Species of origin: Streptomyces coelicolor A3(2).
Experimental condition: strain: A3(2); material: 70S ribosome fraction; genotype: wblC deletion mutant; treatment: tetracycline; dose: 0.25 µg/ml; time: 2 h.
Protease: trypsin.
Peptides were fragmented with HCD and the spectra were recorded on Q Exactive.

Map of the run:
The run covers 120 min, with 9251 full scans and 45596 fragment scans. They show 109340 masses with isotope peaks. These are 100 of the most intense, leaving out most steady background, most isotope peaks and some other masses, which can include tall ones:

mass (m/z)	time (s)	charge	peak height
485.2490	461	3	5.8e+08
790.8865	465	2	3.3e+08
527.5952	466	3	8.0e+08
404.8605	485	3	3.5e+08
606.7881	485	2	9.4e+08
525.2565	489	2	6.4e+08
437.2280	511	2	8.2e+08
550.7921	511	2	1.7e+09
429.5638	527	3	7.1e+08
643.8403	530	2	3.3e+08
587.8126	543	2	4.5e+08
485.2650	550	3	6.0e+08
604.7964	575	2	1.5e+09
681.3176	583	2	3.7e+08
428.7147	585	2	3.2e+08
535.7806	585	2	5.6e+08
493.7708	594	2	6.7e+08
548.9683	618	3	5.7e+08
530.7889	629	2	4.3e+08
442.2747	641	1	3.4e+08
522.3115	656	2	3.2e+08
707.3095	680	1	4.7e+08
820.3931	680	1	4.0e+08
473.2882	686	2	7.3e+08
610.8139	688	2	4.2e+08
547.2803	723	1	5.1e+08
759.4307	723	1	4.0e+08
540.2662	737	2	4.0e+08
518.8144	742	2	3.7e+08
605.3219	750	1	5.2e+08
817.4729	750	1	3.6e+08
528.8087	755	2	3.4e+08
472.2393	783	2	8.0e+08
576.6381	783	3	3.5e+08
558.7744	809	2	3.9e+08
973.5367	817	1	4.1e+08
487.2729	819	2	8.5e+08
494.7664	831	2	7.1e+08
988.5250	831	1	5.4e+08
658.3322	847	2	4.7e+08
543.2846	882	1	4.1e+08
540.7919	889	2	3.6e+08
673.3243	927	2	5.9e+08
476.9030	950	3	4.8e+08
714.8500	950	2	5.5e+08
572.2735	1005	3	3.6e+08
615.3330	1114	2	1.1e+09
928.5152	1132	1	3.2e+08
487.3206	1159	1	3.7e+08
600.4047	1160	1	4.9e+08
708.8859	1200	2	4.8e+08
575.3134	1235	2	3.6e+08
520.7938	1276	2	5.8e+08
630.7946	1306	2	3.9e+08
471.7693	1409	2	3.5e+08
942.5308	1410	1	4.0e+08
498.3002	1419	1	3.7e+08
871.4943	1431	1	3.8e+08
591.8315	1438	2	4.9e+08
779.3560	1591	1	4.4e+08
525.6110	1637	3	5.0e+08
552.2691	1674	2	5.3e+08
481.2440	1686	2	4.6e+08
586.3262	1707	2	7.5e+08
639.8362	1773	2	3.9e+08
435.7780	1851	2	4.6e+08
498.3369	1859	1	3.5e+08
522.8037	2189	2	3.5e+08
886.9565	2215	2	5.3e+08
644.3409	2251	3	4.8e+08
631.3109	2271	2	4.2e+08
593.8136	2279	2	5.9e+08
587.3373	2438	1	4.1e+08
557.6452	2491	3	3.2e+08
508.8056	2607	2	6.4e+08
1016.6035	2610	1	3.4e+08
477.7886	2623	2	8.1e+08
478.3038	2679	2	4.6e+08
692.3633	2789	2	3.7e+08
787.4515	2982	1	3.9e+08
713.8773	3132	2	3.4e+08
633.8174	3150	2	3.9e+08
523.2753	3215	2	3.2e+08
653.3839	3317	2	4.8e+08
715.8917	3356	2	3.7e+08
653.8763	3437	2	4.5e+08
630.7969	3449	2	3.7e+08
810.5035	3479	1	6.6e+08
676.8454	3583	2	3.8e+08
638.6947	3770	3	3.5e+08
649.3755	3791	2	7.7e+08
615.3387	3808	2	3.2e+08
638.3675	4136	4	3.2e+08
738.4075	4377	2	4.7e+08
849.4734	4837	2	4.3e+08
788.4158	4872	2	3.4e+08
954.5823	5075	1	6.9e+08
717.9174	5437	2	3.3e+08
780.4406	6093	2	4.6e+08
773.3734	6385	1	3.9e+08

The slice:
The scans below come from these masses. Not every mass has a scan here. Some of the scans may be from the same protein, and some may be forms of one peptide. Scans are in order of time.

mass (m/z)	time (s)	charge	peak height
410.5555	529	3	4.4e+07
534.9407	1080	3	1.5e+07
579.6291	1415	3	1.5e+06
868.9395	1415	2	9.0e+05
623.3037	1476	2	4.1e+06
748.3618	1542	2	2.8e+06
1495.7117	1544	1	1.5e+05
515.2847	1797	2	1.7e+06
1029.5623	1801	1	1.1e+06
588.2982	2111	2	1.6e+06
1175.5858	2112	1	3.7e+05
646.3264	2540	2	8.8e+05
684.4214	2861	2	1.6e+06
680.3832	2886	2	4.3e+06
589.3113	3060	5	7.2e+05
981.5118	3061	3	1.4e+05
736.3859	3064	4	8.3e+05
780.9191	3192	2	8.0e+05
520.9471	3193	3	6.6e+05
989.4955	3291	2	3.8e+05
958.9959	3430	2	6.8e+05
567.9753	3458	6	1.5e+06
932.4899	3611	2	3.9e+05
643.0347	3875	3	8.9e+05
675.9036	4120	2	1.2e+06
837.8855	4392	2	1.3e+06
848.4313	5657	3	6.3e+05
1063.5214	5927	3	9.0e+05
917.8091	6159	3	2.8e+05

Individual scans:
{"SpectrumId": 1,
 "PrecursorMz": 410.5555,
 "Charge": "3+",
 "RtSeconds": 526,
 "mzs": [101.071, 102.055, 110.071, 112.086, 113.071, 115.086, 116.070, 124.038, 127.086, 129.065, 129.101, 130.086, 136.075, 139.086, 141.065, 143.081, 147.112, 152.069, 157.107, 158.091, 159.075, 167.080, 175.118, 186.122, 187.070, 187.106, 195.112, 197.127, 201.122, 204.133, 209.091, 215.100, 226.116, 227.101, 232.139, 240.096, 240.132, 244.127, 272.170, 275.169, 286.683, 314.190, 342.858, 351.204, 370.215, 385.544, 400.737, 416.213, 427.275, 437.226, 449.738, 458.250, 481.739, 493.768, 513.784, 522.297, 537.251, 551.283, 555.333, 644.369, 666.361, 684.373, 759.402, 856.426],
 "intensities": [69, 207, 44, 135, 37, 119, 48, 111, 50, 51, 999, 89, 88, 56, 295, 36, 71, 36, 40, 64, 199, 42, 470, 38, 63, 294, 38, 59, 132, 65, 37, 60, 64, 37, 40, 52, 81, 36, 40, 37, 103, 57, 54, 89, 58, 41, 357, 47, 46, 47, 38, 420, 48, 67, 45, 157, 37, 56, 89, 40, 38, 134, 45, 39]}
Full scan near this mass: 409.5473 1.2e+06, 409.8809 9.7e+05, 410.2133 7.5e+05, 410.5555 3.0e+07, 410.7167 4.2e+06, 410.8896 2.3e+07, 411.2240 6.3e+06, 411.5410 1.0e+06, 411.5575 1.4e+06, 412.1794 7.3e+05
Leading candidate: KDVGAAAGDAARK
Assignment confidence: favoured, 75%
Other possibilities: none found
From: Sugar transporter sugar-binding protein (SCO2946, Q9L1U8), if the peptide is right
Fragment matches:
m/z 112.086: imm R-NH3
m/z 129.101: y1-H2O
m/z 130.086: y1-NH3
m/z 147.112: y1
m/z 226.116: b2-H2O
m/z 227.101: b2-NH3
m/z 244.127: b2
m/z 427.275: y4-H2O
m/z 493.768: y11²⁺
m/z 551.283: y12²⁺
m/z 759.402: y8

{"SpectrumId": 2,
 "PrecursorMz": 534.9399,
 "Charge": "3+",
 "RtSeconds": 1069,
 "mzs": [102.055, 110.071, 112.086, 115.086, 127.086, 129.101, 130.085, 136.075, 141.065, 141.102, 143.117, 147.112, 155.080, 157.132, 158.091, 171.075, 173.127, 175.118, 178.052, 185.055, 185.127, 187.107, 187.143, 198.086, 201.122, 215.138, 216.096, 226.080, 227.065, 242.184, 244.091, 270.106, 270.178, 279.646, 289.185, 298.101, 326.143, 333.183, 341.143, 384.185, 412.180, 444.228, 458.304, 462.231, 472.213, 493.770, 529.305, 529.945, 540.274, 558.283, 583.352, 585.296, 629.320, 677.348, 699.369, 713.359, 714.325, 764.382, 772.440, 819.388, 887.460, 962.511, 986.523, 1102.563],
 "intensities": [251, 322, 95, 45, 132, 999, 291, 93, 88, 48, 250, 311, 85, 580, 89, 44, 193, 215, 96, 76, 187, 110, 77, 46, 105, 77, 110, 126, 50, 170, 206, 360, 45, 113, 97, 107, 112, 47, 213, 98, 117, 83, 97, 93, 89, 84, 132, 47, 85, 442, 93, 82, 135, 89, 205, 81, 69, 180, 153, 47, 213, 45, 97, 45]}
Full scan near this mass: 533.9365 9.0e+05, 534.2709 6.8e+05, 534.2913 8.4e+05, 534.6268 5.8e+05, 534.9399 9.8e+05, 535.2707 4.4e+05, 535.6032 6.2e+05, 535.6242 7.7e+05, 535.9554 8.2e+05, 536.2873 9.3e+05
Leading candidate: TGVAAGTASATAPGTDVR
Assignment confidence: uncertain, 45%
Other possibilities: none found
From: Possible membrane protein (SCO3431, Q9X8L0), if the peptide is right
Fragment matches:
m/z 112.086: imm R-NH3
m/z 141.065: b2-H2O
m/z 158.091: y1-NH3
m/z 175.118: y1
m/z 444.228: y9²⁺
m/z 540.274: b7-H2O
m/z 558.283: b7
m/z 629.320: b8
m/z 887.460: y9

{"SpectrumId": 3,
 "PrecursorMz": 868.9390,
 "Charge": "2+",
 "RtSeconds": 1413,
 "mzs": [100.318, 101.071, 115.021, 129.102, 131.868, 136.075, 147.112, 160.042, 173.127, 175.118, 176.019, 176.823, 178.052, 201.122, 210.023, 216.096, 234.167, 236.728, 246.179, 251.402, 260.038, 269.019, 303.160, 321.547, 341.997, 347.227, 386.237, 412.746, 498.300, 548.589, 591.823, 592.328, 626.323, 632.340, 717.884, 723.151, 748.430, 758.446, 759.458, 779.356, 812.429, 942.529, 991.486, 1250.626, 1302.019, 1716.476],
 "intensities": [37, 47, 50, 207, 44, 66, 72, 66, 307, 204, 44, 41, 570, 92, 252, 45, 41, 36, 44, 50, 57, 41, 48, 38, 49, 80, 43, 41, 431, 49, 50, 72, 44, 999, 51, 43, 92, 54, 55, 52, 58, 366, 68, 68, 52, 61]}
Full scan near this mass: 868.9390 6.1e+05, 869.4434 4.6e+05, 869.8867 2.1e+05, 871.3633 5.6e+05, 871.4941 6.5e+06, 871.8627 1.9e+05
Leading candidate: TVASQMKDATGNSVTVK
Assignment confidence: probable, 90%
Other possibilities: none found
From: DNA topoisomerase 1 (topA, Q9X909)
Fragment matches:
m/z 101.071: imm Q
m/z 129.102: y1-H2O
m/z 147.112: y1
m/z 173.127: a2
m/z 201.122: b2
m/z 246.179: y2
m/z 347.227: y3
m/z 991.486: y10
m/z 1250.626: y12

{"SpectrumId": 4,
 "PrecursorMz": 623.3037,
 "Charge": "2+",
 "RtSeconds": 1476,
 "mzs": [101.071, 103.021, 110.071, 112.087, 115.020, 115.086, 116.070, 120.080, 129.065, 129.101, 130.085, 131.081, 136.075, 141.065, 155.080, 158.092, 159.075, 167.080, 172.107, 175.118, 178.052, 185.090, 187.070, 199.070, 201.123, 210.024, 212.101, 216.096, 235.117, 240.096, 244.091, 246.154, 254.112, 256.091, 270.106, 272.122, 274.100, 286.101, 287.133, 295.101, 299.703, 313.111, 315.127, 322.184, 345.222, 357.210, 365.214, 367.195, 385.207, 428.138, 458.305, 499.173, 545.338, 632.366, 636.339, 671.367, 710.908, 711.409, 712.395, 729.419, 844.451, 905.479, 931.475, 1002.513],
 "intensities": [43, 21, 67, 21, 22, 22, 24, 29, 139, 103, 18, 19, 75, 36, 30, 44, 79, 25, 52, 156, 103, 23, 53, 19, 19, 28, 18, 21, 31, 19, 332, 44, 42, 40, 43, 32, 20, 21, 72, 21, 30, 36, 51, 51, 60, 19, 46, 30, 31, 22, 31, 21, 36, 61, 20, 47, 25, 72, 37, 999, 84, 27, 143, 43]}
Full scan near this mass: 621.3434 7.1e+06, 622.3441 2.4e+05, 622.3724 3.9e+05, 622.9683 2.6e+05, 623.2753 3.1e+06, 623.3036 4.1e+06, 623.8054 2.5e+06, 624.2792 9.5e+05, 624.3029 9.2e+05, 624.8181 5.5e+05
Leading candidate: AGDASDPSSLVAR
Assignment confidence: secure, 99%
Other possibilities: none found
From: DNA topoisomerase 1 (topA, Q9X909)
Fragment matches:
m/z 101.071: a2
m/z 112.087: imm R-NH3
m/z 129.065: b2
m/z 131.081: int. AS-CO
m/z 141.065: int. AS-H2O
m/z 158.092: y1-NH3
m/z 159.075: int. AS
m/z 167.080: int. PS-H2O
m/z 175.118: y1
m/z 185.090: int. PS
m/z 187.070: int. DA
m/z 201.123: int. SL
m/z 216.096: a3
m/z 244.091: b3
m/z 246.154: y2
m/z 254.112: int. PSS-H2O
m/z 256.091: int. DAS-H2O
m/z 272.122: int. PSS
m/z 274.100: int. DAS
m/z 287.133: a4
m/z 315.127: b4
m/z 345.222: y3
m/z 365.214: y7²⁺
m/z 385.207: int. PSSL
m/z 458.305: y4
m/z 499.173: b6-H2O
m/z 545.338: y5
m/z 632.366: y6
m/z 711.409: y7-H2O
m/z 712.395: y7-NH3
m/z 729.419: y7
m/z 844.451: y8
m/z 931.475: y9
m/z 1002.513: y10

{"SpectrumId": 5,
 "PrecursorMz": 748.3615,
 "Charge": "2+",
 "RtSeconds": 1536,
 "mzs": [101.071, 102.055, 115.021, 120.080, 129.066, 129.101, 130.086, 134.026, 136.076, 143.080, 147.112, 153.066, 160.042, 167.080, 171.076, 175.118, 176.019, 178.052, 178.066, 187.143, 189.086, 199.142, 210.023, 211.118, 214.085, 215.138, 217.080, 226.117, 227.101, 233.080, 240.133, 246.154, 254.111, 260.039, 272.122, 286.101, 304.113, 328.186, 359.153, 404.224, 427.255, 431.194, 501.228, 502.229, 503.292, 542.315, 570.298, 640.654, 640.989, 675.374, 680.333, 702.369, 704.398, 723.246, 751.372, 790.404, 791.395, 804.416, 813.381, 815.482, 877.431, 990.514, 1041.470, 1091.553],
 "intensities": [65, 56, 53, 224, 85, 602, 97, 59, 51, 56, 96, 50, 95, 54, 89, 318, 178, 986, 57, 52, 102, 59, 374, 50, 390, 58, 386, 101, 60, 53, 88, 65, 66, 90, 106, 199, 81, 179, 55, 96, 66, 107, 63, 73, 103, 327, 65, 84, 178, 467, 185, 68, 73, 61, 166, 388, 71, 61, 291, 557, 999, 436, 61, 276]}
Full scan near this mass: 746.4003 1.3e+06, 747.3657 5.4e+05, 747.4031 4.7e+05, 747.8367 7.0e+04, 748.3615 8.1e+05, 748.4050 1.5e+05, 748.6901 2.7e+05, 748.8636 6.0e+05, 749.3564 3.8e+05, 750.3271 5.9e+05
Leading candidate: TDSTTLSDTAVSAAR
Assignment confidence: secure, 99%
Other possibilities: none found
From: DNA topoisomerase 1 (topA, Q9X909)
Fragment matches:
m/z 175.118: y1
m/z 189.086: a2
m/z 217.080: b2
m/z 246.154: y2
m/z 286.101: b3-H2O
m/z 304.113: b3
m/z 404.224: y4
m/z 503.292: y5
m/z 675.374: y7
m/z 790.404: y8
m/z 877.431: y9
m/z 990.514: y10
m/z 1091.553: y11

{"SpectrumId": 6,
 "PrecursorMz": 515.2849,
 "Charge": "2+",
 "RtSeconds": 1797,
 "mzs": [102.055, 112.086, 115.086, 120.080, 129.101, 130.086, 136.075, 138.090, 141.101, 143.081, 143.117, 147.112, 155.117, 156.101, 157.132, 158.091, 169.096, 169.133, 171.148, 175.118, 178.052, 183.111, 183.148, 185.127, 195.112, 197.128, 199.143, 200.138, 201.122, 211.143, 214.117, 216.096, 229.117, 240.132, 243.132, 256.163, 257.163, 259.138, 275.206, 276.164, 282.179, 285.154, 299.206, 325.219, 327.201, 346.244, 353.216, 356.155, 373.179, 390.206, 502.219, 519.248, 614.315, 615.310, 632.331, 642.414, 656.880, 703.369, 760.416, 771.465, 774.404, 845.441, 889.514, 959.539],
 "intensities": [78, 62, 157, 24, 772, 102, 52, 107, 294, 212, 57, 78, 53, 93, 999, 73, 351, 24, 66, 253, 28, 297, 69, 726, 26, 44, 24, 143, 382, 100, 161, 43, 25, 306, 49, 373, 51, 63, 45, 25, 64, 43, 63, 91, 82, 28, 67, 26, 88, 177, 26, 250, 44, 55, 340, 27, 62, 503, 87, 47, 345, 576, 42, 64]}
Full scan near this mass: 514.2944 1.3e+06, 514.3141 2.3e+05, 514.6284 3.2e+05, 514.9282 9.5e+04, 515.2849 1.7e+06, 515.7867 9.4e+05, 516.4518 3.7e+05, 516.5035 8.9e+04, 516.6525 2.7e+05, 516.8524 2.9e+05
Leading candidate: ALAAALENTR
Assignment confidence: secure, 99%
Other possibilities: none found
From: DNA topoisomerase 1 (topA, Q9X909)
Fragment matches:
m/z 102.055: imm E
m/z 112.086: imm R-NH3
m/z 115.086: int. AA-CO
m/z 143.081: int. AA
m/z 157.132: a2
m/z 158.091: y1-NH3
m/z 175.118: y1
m/z 185.127: b2
m/z 214.117: int. AAA
m/z 216.096: int. NT
m/z 243.132: int. LE
m/z 256.163: b3
m/z 259.138: y2-NH3
m/z 276.164: y2
m/z 299.206: a4
m/z 327.201: b4
m/z 373.179: y3-NH3
m/z 390.206: y3
m/z 502.219: y4-NH3
m/z 519.248: y4
m/z 614.315: y5-H2O
m/z 615.310: y5-NH3
m/z 632.331: y5
m/z 703.369: y6
m/z 774.404: y7
m/z 845.441: y8

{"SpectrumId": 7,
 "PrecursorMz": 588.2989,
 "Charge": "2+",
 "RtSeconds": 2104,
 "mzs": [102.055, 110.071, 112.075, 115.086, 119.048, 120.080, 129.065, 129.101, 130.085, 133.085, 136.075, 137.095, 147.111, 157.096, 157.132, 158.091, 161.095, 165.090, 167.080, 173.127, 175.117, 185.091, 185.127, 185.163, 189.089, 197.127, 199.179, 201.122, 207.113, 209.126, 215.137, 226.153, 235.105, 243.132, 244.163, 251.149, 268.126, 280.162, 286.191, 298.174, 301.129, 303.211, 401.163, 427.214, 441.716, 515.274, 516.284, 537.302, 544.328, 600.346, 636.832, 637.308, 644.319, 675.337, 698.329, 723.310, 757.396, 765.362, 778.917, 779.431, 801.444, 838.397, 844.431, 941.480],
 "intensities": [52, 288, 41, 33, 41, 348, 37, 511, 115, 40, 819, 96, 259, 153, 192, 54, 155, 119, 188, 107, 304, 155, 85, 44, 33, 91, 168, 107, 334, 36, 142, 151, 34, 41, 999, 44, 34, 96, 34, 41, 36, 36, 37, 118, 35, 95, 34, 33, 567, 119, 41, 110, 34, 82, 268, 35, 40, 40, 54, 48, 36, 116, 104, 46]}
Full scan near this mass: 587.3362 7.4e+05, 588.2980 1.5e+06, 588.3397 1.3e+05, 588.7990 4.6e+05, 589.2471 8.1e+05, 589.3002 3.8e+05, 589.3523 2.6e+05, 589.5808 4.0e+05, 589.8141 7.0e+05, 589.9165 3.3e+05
Leading candidate: YAPSLEGVDPK
Assignment confidence: secure, 99%
Other possibilities: none found
From: Cytochrome bc1 complex cytochrome c subunit (qcrC, Q9X808)
Fragment matches:
m/z 102.055: imm E
m/z 129.101: y1-H2O
m/z 130.085: y1-NH3
m/z 136.075: imm Y
m/z 147.111: y1
m/z 207.113: a2
m/z 226.153: y2-H2O
m/z 235.105: b2
m/z 244.163: y2
m/z 280.162: int. PSL-H2O
m/z 298.174: int. PSL
m/z 401.163: int. EGVD
m/z 427.214: int. PSLE
m/z 515.274: y5
m/z 644.319: y6
m/z 757.396: y7
m/z 844.431: y8
m/z 941.480: y9

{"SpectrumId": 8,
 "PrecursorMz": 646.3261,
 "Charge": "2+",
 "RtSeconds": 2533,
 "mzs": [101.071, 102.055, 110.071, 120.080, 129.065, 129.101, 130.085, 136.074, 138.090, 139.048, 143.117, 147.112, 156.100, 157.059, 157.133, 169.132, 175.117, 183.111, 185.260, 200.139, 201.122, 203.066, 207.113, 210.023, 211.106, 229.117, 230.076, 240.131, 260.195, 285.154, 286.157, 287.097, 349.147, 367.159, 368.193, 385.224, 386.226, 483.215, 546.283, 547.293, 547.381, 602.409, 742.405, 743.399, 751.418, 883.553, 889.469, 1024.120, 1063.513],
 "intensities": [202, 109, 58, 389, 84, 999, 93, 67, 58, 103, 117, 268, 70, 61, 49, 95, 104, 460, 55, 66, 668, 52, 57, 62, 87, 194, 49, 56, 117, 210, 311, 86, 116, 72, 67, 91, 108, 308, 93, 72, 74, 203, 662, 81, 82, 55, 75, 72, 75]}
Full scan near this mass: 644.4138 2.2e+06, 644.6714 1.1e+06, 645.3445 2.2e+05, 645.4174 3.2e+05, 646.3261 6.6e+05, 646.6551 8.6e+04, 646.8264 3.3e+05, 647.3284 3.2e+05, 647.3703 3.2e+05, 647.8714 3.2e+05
Leading candidate: EVSSFPVGNDIK
Assignment confidence: secure, 99%
Other possibilities: none found
From: DNA topoisomerase 1 (topA, Q9X909)
Fragment matches:
m/z 102.055: a1
m/z 120.080: imm F
m/z 129.101: y1-H2O
m/z 130.085: y1-NH3
m/z 147.112: y1
m/z 201.122: a2
m/z 211.106: b2-H2O
m/z 229.117: b2
m/z 260.195: y2
m/z 287.097: int. GND
m/z 368.193: int. PVGN
m/z 483.215: int. PVGND
m/z 546.283: y5
m/z 742.405: y7
m/z 889.469: y8

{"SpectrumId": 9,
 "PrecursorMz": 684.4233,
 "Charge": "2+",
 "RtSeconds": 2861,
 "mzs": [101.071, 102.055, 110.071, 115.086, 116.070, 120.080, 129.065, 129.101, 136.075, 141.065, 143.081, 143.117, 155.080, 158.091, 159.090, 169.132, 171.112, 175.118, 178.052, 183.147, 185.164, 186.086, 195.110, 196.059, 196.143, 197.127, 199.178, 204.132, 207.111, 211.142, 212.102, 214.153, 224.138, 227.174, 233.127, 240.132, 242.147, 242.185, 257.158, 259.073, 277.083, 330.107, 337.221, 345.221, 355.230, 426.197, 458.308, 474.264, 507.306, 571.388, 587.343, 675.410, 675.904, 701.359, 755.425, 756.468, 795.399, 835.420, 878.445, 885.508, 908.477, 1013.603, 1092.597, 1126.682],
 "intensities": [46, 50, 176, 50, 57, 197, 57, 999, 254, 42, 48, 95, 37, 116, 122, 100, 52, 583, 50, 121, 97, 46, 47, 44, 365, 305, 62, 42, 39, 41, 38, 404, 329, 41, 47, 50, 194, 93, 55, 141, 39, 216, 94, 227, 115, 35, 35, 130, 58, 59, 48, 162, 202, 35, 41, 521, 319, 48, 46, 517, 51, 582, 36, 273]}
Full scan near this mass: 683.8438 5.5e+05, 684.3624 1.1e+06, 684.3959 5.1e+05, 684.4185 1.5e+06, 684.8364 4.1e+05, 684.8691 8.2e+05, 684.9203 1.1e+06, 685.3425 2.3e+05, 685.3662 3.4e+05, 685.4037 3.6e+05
Leading candidate: QLIKEGQLIAVR
Assignment confidence: probable, 90%
Other possibilities: none found
From: Transcriptional regulatory protein (SCO2105, Q8CK07)
Fragment matches:
m/z 101.071: a1
m/z 102.055: imm E
m/z 143.117: int. AV-CO
m/z 158.091: y1-NH3
m/z 171.112: int. AV
m/z 175.118: y1
m/z 186.086: int. GQ
m/z 199.178: int. LI-CO
m/z 214.153: a2
m/z 224.138: b2-H2O
m/z 227.174: int. LI
m/z 242.147: b2
m/z 242.185: int. IK
m/z 257.158: y2-NH3
m/z 337.221: b3-H2O
m/z 345.221: y3
m/z 355.230: b3
m/z 458.308: y4
m/z 507.306: y9²⁺
m/z 571.388: y5
m/z 675.410: p-H2O²⁺
m/z 675.904: p-NH3²⁺
m/z 756.468: y7
m/z 885.508: y8
m/z 1013.603: y9
m/z 1126.682: y10

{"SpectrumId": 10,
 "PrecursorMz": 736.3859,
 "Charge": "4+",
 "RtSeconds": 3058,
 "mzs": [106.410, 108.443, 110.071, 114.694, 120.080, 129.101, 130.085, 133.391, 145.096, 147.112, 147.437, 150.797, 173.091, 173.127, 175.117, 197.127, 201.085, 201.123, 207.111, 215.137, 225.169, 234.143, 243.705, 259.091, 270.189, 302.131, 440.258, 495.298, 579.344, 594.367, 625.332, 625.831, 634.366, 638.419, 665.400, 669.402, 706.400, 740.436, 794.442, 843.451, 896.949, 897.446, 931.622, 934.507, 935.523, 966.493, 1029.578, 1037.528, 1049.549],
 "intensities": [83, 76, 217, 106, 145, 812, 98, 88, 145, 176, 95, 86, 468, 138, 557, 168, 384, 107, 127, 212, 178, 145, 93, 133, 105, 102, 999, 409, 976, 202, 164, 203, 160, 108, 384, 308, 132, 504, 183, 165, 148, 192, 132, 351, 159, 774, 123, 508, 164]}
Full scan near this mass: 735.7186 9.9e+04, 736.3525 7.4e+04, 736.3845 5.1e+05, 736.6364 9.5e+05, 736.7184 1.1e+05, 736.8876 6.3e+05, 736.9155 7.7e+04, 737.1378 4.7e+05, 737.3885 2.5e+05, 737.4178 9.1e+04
Leading candidate: RLPQVAEGDALTAEEITVDGHATKPPAR
Assignment confidence: secure, 99%
Other possibilities: none found
From: DNA topoisomerase 1 (topA, Q9X909)
Fragment matches:
m/z 110.071: imm H
m/z 145.096: int. TA-CO
m/z 173.091: int. TA
m/z 173.127: int. TV-CO
m/z 175.117: y1
m/z 197.127: int. LT-H2O
m/z 201.085: int. AE
m/z 201.123: int. TV
m/z 215.137: int. LT
m/z 259.091: int. EE
m/z 270.189: b2
m/z 302.131: int. TAE
m/z 440.258: y4
m/z 495.298: b4
m/z 594.367: b5
m/z 625.332: y12²⁺
m/z 625.831: y12²⁺ M+1
m/z 665.400: b6
m/z 669.402: y6
m/z 740.436: y7
m/z 794.442: b7
m/z 896.949: y17²⁺
m/z 897.446: y17²⁺ M+1
m/z 934.507: y9
m/z 966.493: b9
m/z 1037.528: b10
m/z 1049.549: y10

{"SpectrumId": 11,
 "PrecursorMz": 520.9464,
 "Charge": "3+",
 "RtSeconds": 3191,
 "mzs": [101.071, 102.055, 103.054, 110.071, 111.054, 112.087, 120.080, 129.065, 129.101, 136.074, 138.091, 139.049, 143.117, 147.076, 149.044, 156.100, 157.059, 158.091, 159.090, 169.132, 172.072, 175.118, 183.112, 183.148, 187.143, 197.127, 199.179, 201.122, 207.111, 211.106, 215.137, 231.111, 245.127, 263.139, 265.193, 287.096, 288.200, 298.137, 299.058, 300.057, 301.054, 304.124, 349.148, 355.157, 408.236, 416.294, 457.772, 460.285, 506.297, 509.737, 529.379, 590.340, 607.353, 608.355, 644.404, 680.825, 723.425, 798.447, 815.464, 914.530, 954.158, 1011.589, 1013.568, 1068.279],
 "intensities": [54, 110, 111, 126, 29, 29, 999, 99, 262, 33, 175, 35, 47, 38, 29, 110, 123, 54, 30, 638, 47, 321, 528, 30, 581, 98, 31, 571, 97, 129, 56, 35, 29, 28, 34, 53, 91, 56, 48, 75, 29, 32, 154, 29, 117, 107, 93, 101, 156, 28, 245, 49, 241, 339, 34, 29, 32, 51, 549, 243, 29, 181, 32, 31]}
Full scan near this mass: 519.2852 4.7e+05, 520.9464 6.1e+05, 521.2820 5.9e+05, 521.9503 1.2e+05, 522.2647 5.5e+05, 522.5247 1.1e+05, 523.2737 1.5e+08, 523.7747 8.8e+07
Against scan 8, this peptide measures about 269.18 Da heavier. Shifted by that mass: scan 8's y1 to 416.294 (y3 here), y2 to 529.379 (y4 here), y5 to 815.464 (y7 here), y7 to 1011.589 (y9 here).
Leading candidate: EVSSFPVGNDIKLR
Assignment confidence: secure, 99%
Other possibilities: none found
From: DNA topoisomerase 1 (topA, Q9X909)
Fragment matches:
m/z 102.055: a1
m/z 112.087: imm R-NH3
m/z 120.080: imm F
m/z 158.091: y1-NH3
m/z 169.132: int. PV-CO
m/z 172.072: int. GN
m/z 175.118: y1
m/z 197.127: int. PV
m/z 201.122: a2
m/z 211.106: b2-H2O
m/z 245.127: int. FP
m/z 265.193: y4²⁺
m/z 287.096: int. GND
m/z 288.200: y2
m/z 298.137: b3-H2O
m/z 408.236: y7²⁺
m/z 416.294: y3
m/z 457.772: y8²⁺
m/z 506.297: y9²⁺
m/z 529.379: y4
m/z 644.404: y5
m/z 798.447: y7-NH3
m/z 815.464: y7
m/z 914.530: y8
m/z 1011.589: y9

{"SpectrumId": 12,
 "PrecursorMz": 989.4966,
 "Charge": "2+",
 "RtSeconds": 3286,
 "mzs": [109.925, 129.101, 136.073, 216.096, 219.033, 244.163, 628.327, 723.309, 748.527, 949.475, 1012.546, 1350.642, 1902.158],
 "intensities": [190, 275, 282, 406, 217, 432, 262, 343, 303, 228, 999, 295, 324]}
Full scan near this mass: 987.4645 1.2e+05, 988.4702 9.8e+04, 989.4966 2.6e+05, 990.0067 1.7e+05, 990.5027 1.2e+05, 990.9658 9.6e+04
Leading candidate: DGRYGPYVTEVLPEGTPK
Assignment confidence: uncertain, 60%
Other possibilities: none found
From: DNA topoisomerase 1 (topA, Q9X909), if the peptide is right
Fragment matches:
m/z 129.101: y1-H2O
m/z 136.073: imm Y
m/z 244.163: y2
m/z 628.327: y6
m/z 1350.642: b12

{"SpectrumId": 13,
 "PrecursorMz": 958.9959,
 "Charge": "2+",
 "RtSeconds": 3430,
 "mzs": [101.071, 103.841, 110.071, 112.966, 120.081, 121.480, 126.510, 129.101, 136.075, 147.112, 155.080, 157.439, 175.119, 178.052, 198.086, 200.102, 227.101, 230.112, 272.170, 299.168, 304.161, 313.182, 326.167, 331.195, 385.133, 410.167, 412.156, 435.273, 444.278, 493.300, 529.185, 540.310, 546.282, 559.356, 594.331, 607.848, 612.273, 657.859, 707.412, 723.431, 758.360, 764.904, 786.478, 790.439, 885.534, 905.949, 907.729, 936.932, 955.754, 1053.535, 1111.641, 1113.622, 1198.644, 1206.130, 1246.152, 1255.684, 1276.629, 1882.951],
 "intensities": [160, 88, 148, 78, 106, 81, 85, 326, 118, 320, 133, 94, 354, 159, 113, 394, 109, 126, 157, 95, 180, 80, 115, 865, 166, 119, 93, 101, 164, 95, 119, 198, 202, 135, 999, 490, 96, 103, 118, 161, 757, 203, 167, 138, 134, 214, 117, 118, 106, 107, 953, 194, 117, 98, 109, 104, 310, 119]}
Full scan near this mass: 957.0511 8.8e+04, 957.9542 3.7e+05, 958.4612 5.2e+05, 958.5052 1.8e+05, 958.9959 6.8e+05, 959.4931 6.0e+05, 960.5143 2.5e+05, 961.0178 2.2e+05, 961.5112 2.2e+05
Leading candidate: AQVTQLYGADYLPPQPR
Assignment confidence: probable, 90%
Other possibilities: none found
From: DNA topoisomerase 1 (topA, Q9X909)
Fragment matches:
m/z 101.071: imm Q
m/z 136.075: imm Y
m/z 175.119: y1
m/z 200.102: b2
m/z 272.170: y2
m/z 299.168: b3
m/z 594.331: y5
m/z 707.412: y6
m/z 1276.629: y11

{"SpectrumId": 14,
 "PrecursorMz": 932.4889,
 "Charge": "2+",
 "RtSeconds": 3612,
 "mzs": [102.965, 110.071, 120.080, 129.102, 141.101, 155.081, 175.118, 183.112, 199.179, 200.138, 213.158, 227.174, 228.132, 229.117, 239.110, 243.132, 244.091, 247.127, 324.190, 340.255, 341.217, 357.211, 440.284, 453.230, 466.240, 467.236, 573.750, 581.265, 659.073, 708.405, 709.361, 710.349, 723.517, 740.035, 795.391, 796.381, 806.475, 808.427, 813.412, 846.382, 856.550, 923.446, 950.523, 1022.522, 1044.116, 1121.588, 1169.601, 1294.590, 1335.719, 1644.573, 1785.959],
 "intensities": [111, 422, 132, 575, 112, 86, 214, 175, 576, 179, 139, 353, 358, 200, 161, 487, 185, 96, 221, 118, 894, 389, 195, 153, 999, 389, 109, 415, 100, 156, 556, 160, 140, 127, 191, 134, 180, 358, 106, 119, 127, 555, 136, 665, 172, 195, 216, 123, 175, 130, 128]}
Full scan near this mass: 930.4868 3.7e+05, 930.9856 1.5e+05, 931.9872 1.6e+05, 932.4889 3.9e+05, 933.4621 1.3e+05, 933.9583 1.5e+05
Leading candidate: no confident match

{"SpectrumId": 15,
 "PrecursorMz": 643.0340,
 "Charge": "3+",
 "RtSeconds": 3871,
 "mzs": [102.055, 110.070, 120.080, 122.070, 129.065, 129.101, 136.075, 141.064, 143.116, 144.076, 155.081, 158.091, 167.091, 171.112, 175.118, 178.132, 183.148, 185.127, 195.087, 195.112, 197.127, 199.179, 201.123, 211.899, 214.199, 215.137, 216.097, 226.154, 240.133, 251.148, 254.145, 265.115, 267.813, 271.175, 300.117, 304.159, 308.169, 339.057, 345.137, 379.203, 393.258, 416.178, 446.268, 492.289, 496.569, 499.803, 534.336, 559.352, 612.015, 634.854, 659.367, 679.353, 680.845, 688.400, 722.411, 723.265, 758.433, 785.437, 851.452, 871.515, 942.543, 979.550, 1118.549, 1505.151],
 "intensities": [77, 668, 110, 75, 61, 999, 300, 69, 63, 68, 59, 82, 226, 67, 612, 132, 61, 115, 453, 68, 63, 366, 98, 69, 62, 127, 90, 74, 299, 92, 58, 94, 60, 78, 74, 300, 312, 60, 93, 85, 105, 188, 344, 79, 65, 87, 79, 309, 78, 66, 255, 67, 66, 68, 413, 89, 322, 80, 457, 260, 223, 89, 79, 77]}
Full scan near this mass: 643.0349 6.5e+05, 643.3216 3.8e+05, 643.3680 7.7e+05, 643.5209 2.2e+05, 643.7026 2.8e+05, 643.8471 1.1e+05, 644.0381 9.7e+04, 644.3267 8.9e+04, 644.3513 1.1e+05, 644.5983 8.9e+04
Leading candidate: LLGHLALTEKEYLGTIR
Assignment confidence: probable, 90%
Other possibilities: none found
From: tRNA pseudouridine synthase B (truB, Q9Z528)
Fragment matches:
m/z 102.055: imm E
m/z 110.070: imm H
m/z 136.075: imm Y
m/z 158.091: y1-NH3
m/z 175.118: y1
m/z 199.179: a2
m/z 271.175: y2-NH3
m/z 308.169: int. LGH
m/z 379.203: int. GHLA
m/z 446.268: y4
m/z 534.336: b5
m/z 559.352: y5
m/z 722.411: y6
m/z 851.452: y7
m/z 979.550: y8

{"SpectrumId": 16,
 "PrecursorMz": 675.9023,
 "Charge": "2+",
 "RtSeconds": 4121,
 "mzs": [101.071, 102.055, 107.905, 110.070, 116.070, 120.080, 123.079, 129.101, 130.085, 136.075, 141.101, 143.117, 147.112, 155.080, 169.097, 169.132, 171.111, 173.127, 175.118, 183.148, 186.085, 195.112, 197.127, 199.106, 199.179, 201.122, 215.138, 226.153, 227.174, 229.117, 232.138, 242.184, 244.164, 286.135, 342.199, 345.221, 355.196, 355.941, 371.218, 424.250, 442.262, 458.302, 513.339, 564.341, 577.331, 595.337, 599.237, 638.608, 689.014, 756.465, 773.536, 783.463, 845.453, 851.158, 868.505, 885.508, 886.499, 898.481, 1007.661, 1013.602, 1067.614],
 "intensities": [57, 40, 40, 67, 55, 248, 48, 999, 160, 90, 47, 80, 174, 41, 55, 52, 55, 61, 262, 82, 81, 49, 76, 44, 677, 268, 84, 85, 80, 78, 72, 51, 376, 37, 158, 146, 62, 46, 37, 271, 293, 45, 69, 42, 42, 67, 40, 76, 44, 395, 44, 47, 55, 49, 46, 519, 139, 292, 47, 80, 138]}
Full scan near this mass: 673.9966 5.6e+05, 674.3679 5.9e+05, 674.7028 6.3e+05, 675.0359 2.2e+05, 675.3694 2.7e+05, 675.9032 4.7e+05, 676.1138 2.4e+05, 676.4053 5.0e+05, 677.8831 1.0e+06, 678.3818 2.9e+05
Relative to scan 9, this peptide measures about 17.04 Da lighter. Recurring here: scan 9's y1, y3, y4, y7, y8 and y9.
Leading candidate: (-17.03)-QLIKEGQLIAVR
Assignment confidence: secure, 99%
Other possibilities: none found
From: Transcriptional regulatory protein (SCO2105, Q8CK07)
Fragment matches:
m/z 101.071: imm Q
m/z 102.055: imm E
m/z 175.118: y1
m/z 197.127: a2
m/z 345.221: y3
m/z 458.302: y4
m/z 577.331: b5-H2O
m/z 595.337: b5
m/z 756.465: y7
m/z 885.508: y8
m/z 1013.602: y9

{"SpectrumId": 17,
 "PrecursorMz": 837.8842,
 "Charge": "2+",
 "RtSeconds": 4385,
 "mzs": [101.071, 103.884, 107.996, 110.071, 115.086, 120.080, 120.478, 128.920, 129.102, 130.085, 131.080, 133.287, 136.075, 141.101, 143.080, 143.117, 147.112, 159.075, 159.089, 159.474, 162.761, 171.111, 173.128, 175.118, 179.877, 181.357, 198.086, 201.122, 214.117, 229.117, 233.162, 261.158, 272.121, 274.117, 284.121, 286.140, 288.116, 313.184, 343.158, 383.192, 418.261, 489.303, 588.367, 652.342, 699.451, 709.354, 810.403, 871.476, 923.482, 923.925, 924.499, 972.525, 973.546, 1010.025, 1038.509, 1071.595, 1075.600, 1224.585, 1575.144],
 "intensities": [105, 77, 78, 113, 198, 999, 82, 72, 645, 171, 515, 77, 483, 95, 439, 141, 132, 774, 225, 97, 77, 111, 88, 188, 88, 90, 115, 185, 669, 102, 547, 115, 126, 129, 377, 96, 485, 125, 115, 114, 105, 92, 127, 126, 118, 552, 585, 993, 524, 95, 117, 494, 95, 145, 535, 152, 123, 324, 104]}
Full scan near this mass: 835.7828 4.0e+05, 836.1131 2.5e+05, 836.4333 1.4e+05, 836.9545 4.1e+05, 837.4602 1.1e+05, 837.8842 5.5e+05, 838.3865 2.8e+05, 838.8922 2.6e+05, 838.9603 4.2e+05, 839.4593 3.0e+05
Leading candidate: SAEYWDLTGTFATGR
Assignment confidence: secure, 99%
Other possibilities: none found
From: DNA topoisomerase 1 (topA, Q9X909)
Fragment matches:
m/z 120.080: imm F
m/z 131.080: a2
m/z 136.075: imm Y
m/z 159.075: b2
m/z 159.089: imm W
m/z 175.118: y1
m/z 201.122: int. DL-CO
m/z 229.117: int. DL
m/z 288.116: b3
m/z 652.342: y6
m/z 709.354: y7
m/z 810.403: y8
m/z 923.482: y9
m/z 1038.509: y10
m/z 1224.585: y11

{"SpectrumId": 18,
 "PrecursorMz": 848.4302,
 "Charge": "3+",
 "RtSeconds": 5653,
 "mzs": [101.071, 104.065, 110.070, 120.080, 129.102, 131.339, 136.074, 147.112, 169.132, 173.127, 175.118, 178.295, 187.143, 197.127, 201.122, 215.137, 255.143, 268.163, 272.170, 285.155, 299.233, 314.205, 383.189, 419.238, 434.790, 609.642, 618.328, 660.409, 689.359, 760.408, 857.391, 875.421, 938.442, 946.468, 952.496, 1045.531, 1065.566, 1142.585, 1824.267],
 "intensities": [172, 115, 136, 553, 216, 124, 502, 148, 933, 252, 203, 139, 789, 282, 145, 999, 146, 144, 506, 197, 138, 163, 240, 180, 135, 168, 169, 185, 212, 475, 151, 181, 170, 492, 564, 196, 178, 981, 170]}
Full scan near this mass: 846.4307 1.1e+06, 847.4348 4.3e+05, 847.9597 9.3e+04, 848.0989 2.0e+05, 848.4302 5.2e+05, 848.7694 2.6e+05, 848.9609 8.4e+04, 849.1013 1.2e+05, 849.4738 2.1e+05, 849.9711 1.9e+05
Leading candidate: TLDQLQQELTVMPVADAAGAAFPR isolated at M+1
Assignment confidence: favoured, 75%
Other possibilities: TLDQ(+0.98)LQQELTVMPVADAAGAAFPR (outside chance, 5%); TLDQLQ(+0.98)QELTVMPVADAAGAAFPR (outside chance, 5%); TLDQLQQ(+0.98)ELTVMPVADAAGAAFPR (outside chance, 5%)
From: tRNA pseudouridine synthase B (truB, Q9Z528)
Fragment matches, assuming the first:
m/z 101.071: imm Q
m/z 120.080: imm F
m/z 173.127: int. TV-CO
m/z 175.118: y1
m/z 187.143: a2
m/z 197.127: b2-H2O
m/z 201.122: int. TV
m/z 215.137: b2
m/z 255.143: y2-NH3
m/z 268.163: int. PVA
m/z 272.170: y2
m/z 314.205: int. LTV
m/z 383.189: int. PVAD
m/z 419.238: y3
m/z 618.328: y6
m/z 689.359: y7
m/z 760.408: y8
m/z 875.421: y9
m/z 938.442: b8-H2O
m/z 946.468: y10
m/z 1045.531: y11
m/z 1142.585: y12

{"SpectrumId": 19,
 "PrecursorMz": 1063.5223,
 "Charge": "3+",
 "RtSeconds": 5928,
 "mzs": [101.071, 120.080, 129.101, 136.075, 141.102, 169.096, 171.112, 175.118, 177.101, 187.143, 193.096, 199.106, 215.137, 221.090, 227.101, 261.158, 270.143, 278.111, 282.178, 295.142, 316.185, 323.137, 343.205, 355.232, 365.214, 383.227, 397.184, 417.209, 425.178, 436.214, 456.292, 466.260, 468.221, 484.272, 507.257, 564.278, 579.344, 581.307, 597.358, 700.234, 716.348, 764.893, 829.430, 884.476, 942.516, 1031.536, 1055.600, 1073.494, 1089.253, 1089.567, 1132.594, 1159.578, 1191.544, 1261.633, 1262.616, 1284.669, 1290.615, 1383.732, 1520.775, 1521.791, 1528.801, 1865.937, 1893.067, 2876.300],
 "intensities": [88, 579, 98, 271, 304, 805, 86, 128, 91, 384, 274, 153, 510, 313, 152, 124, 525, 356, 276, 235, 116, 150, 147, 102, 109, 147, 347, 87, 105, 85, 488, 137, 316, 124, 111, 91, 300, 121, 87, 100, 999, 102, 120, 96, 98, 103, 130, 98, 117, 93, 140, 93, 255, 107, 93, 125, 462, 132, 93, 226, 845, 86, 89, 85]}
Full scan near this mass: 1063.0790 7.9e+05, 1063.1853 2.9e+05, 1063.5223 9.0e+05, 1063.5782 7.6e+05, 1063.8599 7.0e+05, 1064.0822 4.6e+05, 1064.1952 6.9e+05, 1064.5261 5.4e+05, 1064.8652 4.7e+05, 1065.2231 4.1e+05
Leading candidate: GYGFIAPEDGGEDVFLHVNDLLIPEESVR isolated at M+1
Assignment confidence: probable, 90%
Other possibilities: none found
From: DNA-binding protein (SCO6439, Q9ZBH4)
Fragment matches:
m/z 120.080: imm F
m/z 136.075: imm Y
m/z 175.118: y1
m/z 193.096: a2
m/z 221.090: b2
m/z 278.111: b3
m/z 282.178: int. IAP
m/z 343.205: y3-H2O
m/z 397.184: a4
m/z 425.178: b4
m/z 716.348: y6
m/z 829.430: y7
m/z 942.516: y8
m/z 1055.600: y9
m/z 1284.669: y11
m/z 1383.732: y12

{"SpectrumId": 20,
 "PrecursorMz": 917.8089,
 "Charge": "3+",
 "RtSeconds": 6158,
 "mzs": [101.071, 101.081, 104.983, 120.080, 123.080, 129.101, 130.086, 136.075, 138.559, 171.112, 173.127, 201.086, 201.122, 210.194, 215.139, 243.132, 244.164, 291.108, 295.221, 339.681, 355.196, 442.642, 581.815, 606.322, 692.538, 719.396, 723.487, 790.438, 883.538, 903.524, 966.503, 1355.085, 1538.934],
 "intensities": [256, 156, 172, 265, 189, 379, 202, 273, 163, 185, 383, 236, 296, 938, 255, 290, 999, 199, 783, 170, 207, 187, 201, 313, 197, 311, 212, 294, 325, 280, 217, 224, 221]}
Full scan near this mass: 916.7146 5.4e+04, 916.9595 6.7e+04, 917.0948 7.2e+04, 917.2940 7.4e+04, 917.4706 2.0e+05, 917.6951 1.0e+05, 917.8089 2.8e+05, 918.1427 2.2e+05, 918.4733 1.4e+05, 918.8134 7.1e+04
Leading candidate: SLQTEDQLFEITLEEALAIYAQPK isolated at M+1
Assignment confidence: probable, 90%
Other possibilities: none found
From: DNA topoisomerase 1 (topA, Q9X909)
Fragment matches:
m/z 101.071: imm Q
m/z 120.080: imm F
m/z 129.101: y1-H2O
m/z 130.086: y1-NH3
m/z 136.075: imm Y
m/z 173.127: a2
m/z 201.086: int. EA
m/z 201.122: b2
m/z 215.139: int. IT
m/z 243.132: int. EI
m/z 244.164: y2
m/z 355.196: y3-NH3
m/z 606.322: y5
m/z 719.396: y6
m/z 790.438: y7
m/z 903.524: y8
m/z 966.503: y17-NH3²⁺

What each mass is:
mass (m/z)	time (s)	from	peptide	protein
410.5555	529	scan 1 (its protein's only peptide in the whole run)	KDVGAAAGDAARK (uncertain)	Sugar transporter sugar-binding protein (Q9L1U8), if the peptide is right (rests on one peptide)
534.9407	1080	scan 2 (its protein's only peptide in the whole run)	TGVAAGTASATAPGTDVR (only a guess)	Possible membrane protein (Q9X8L0), if the peptide is right (rests on one peptide)
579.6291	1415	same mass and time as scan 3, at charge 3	TVASQMKDATGNSVTVK	topA
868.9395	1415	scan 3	TVASQMKDATGNSVTVK	topA
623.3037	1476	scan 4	AGDASDPSSLVAR	topA
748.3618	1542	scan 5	TDSTTLSDTAVSAAR	topA
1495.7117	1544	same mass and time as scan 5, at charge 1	TDSTTLSDTAVSAAR	topA
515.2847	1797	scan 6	ALAAALENTR	topA
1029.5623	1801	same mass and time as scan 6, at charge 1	ALAAALENTR	topA
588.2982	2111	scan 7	YAPSLEGVDPK	qcrC
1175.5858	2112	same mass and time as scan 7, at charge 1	YAPSLEGVDPK	qcrC
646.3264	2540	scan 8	EVSSFPVGNDIK	topA
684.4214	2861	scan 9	QLIKEGQLIAVR	Transcriptional regulatory protein (Q8CK07)
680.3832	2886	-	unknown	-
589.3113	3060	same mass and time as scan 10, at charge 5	RLPQVAEGDALTAEEITVDGHATKPPAR	topA
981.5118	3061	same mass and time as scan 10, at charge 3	RLPQVAEGDALTAEEITVDGHATKPPAR	topA
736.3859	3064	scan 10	RLPQVAEGDALTAEEITVDGHATKPPAR	topA
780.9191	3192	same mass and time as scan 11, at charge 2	EVSSFPVGNDIKLR	topA
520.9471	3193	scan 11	EVSSFPVGNDIKLR	topA
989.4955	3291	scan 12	DGRYGPYVTEVLPEGTPK (uncertain)	topA, if the peptide is right
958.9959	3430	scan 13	AQVTQLYGADYLPPQPR	topA
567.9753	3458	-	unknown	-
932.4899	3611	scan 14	unknown	-
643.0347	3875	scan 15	LLGHLALTEKEYLGTIR	truB
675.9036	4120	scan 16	(-17.03)-QLIKEGQLIAVR	Transcriptional regulatory protein (Q8CK07)
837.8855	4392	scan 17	SAEYWDLTGTFATGR	topA
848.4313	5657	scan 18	TLDQLQQELTVMPVADAAGAAFPR isolated at M+1 (uncertain)	truB
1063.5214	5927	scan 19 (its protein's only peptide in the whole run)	GYGFIAPEDGGEDVFLHVNDLLIPEESVR isolated at M+1	DNA-binding protein (Q9ZBH4) (rests on one peptide)
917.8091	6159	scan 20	SLQTEDQLFEITLEEALAIYAQPK isolated at M+1	topA

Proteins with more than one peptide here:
- Scans 3, 4, 5, 6, 8, 10, 11, 13, 17 and 20: 10 peptides of DNA topoisomerase 1 (topA, Q9X909). These scans cover residues 208-235, 271-280, 337-368, 414-430, 476-503, 635-648 and 794-817 of its 952 residues. Scan 12 may belong here too.
- Scans 15 and 18: 2 peptides of tRNA pseudouridine synthase B (truB, Q9Z528). These scans cover residues 62-78 and 222-245 of its 301 residues.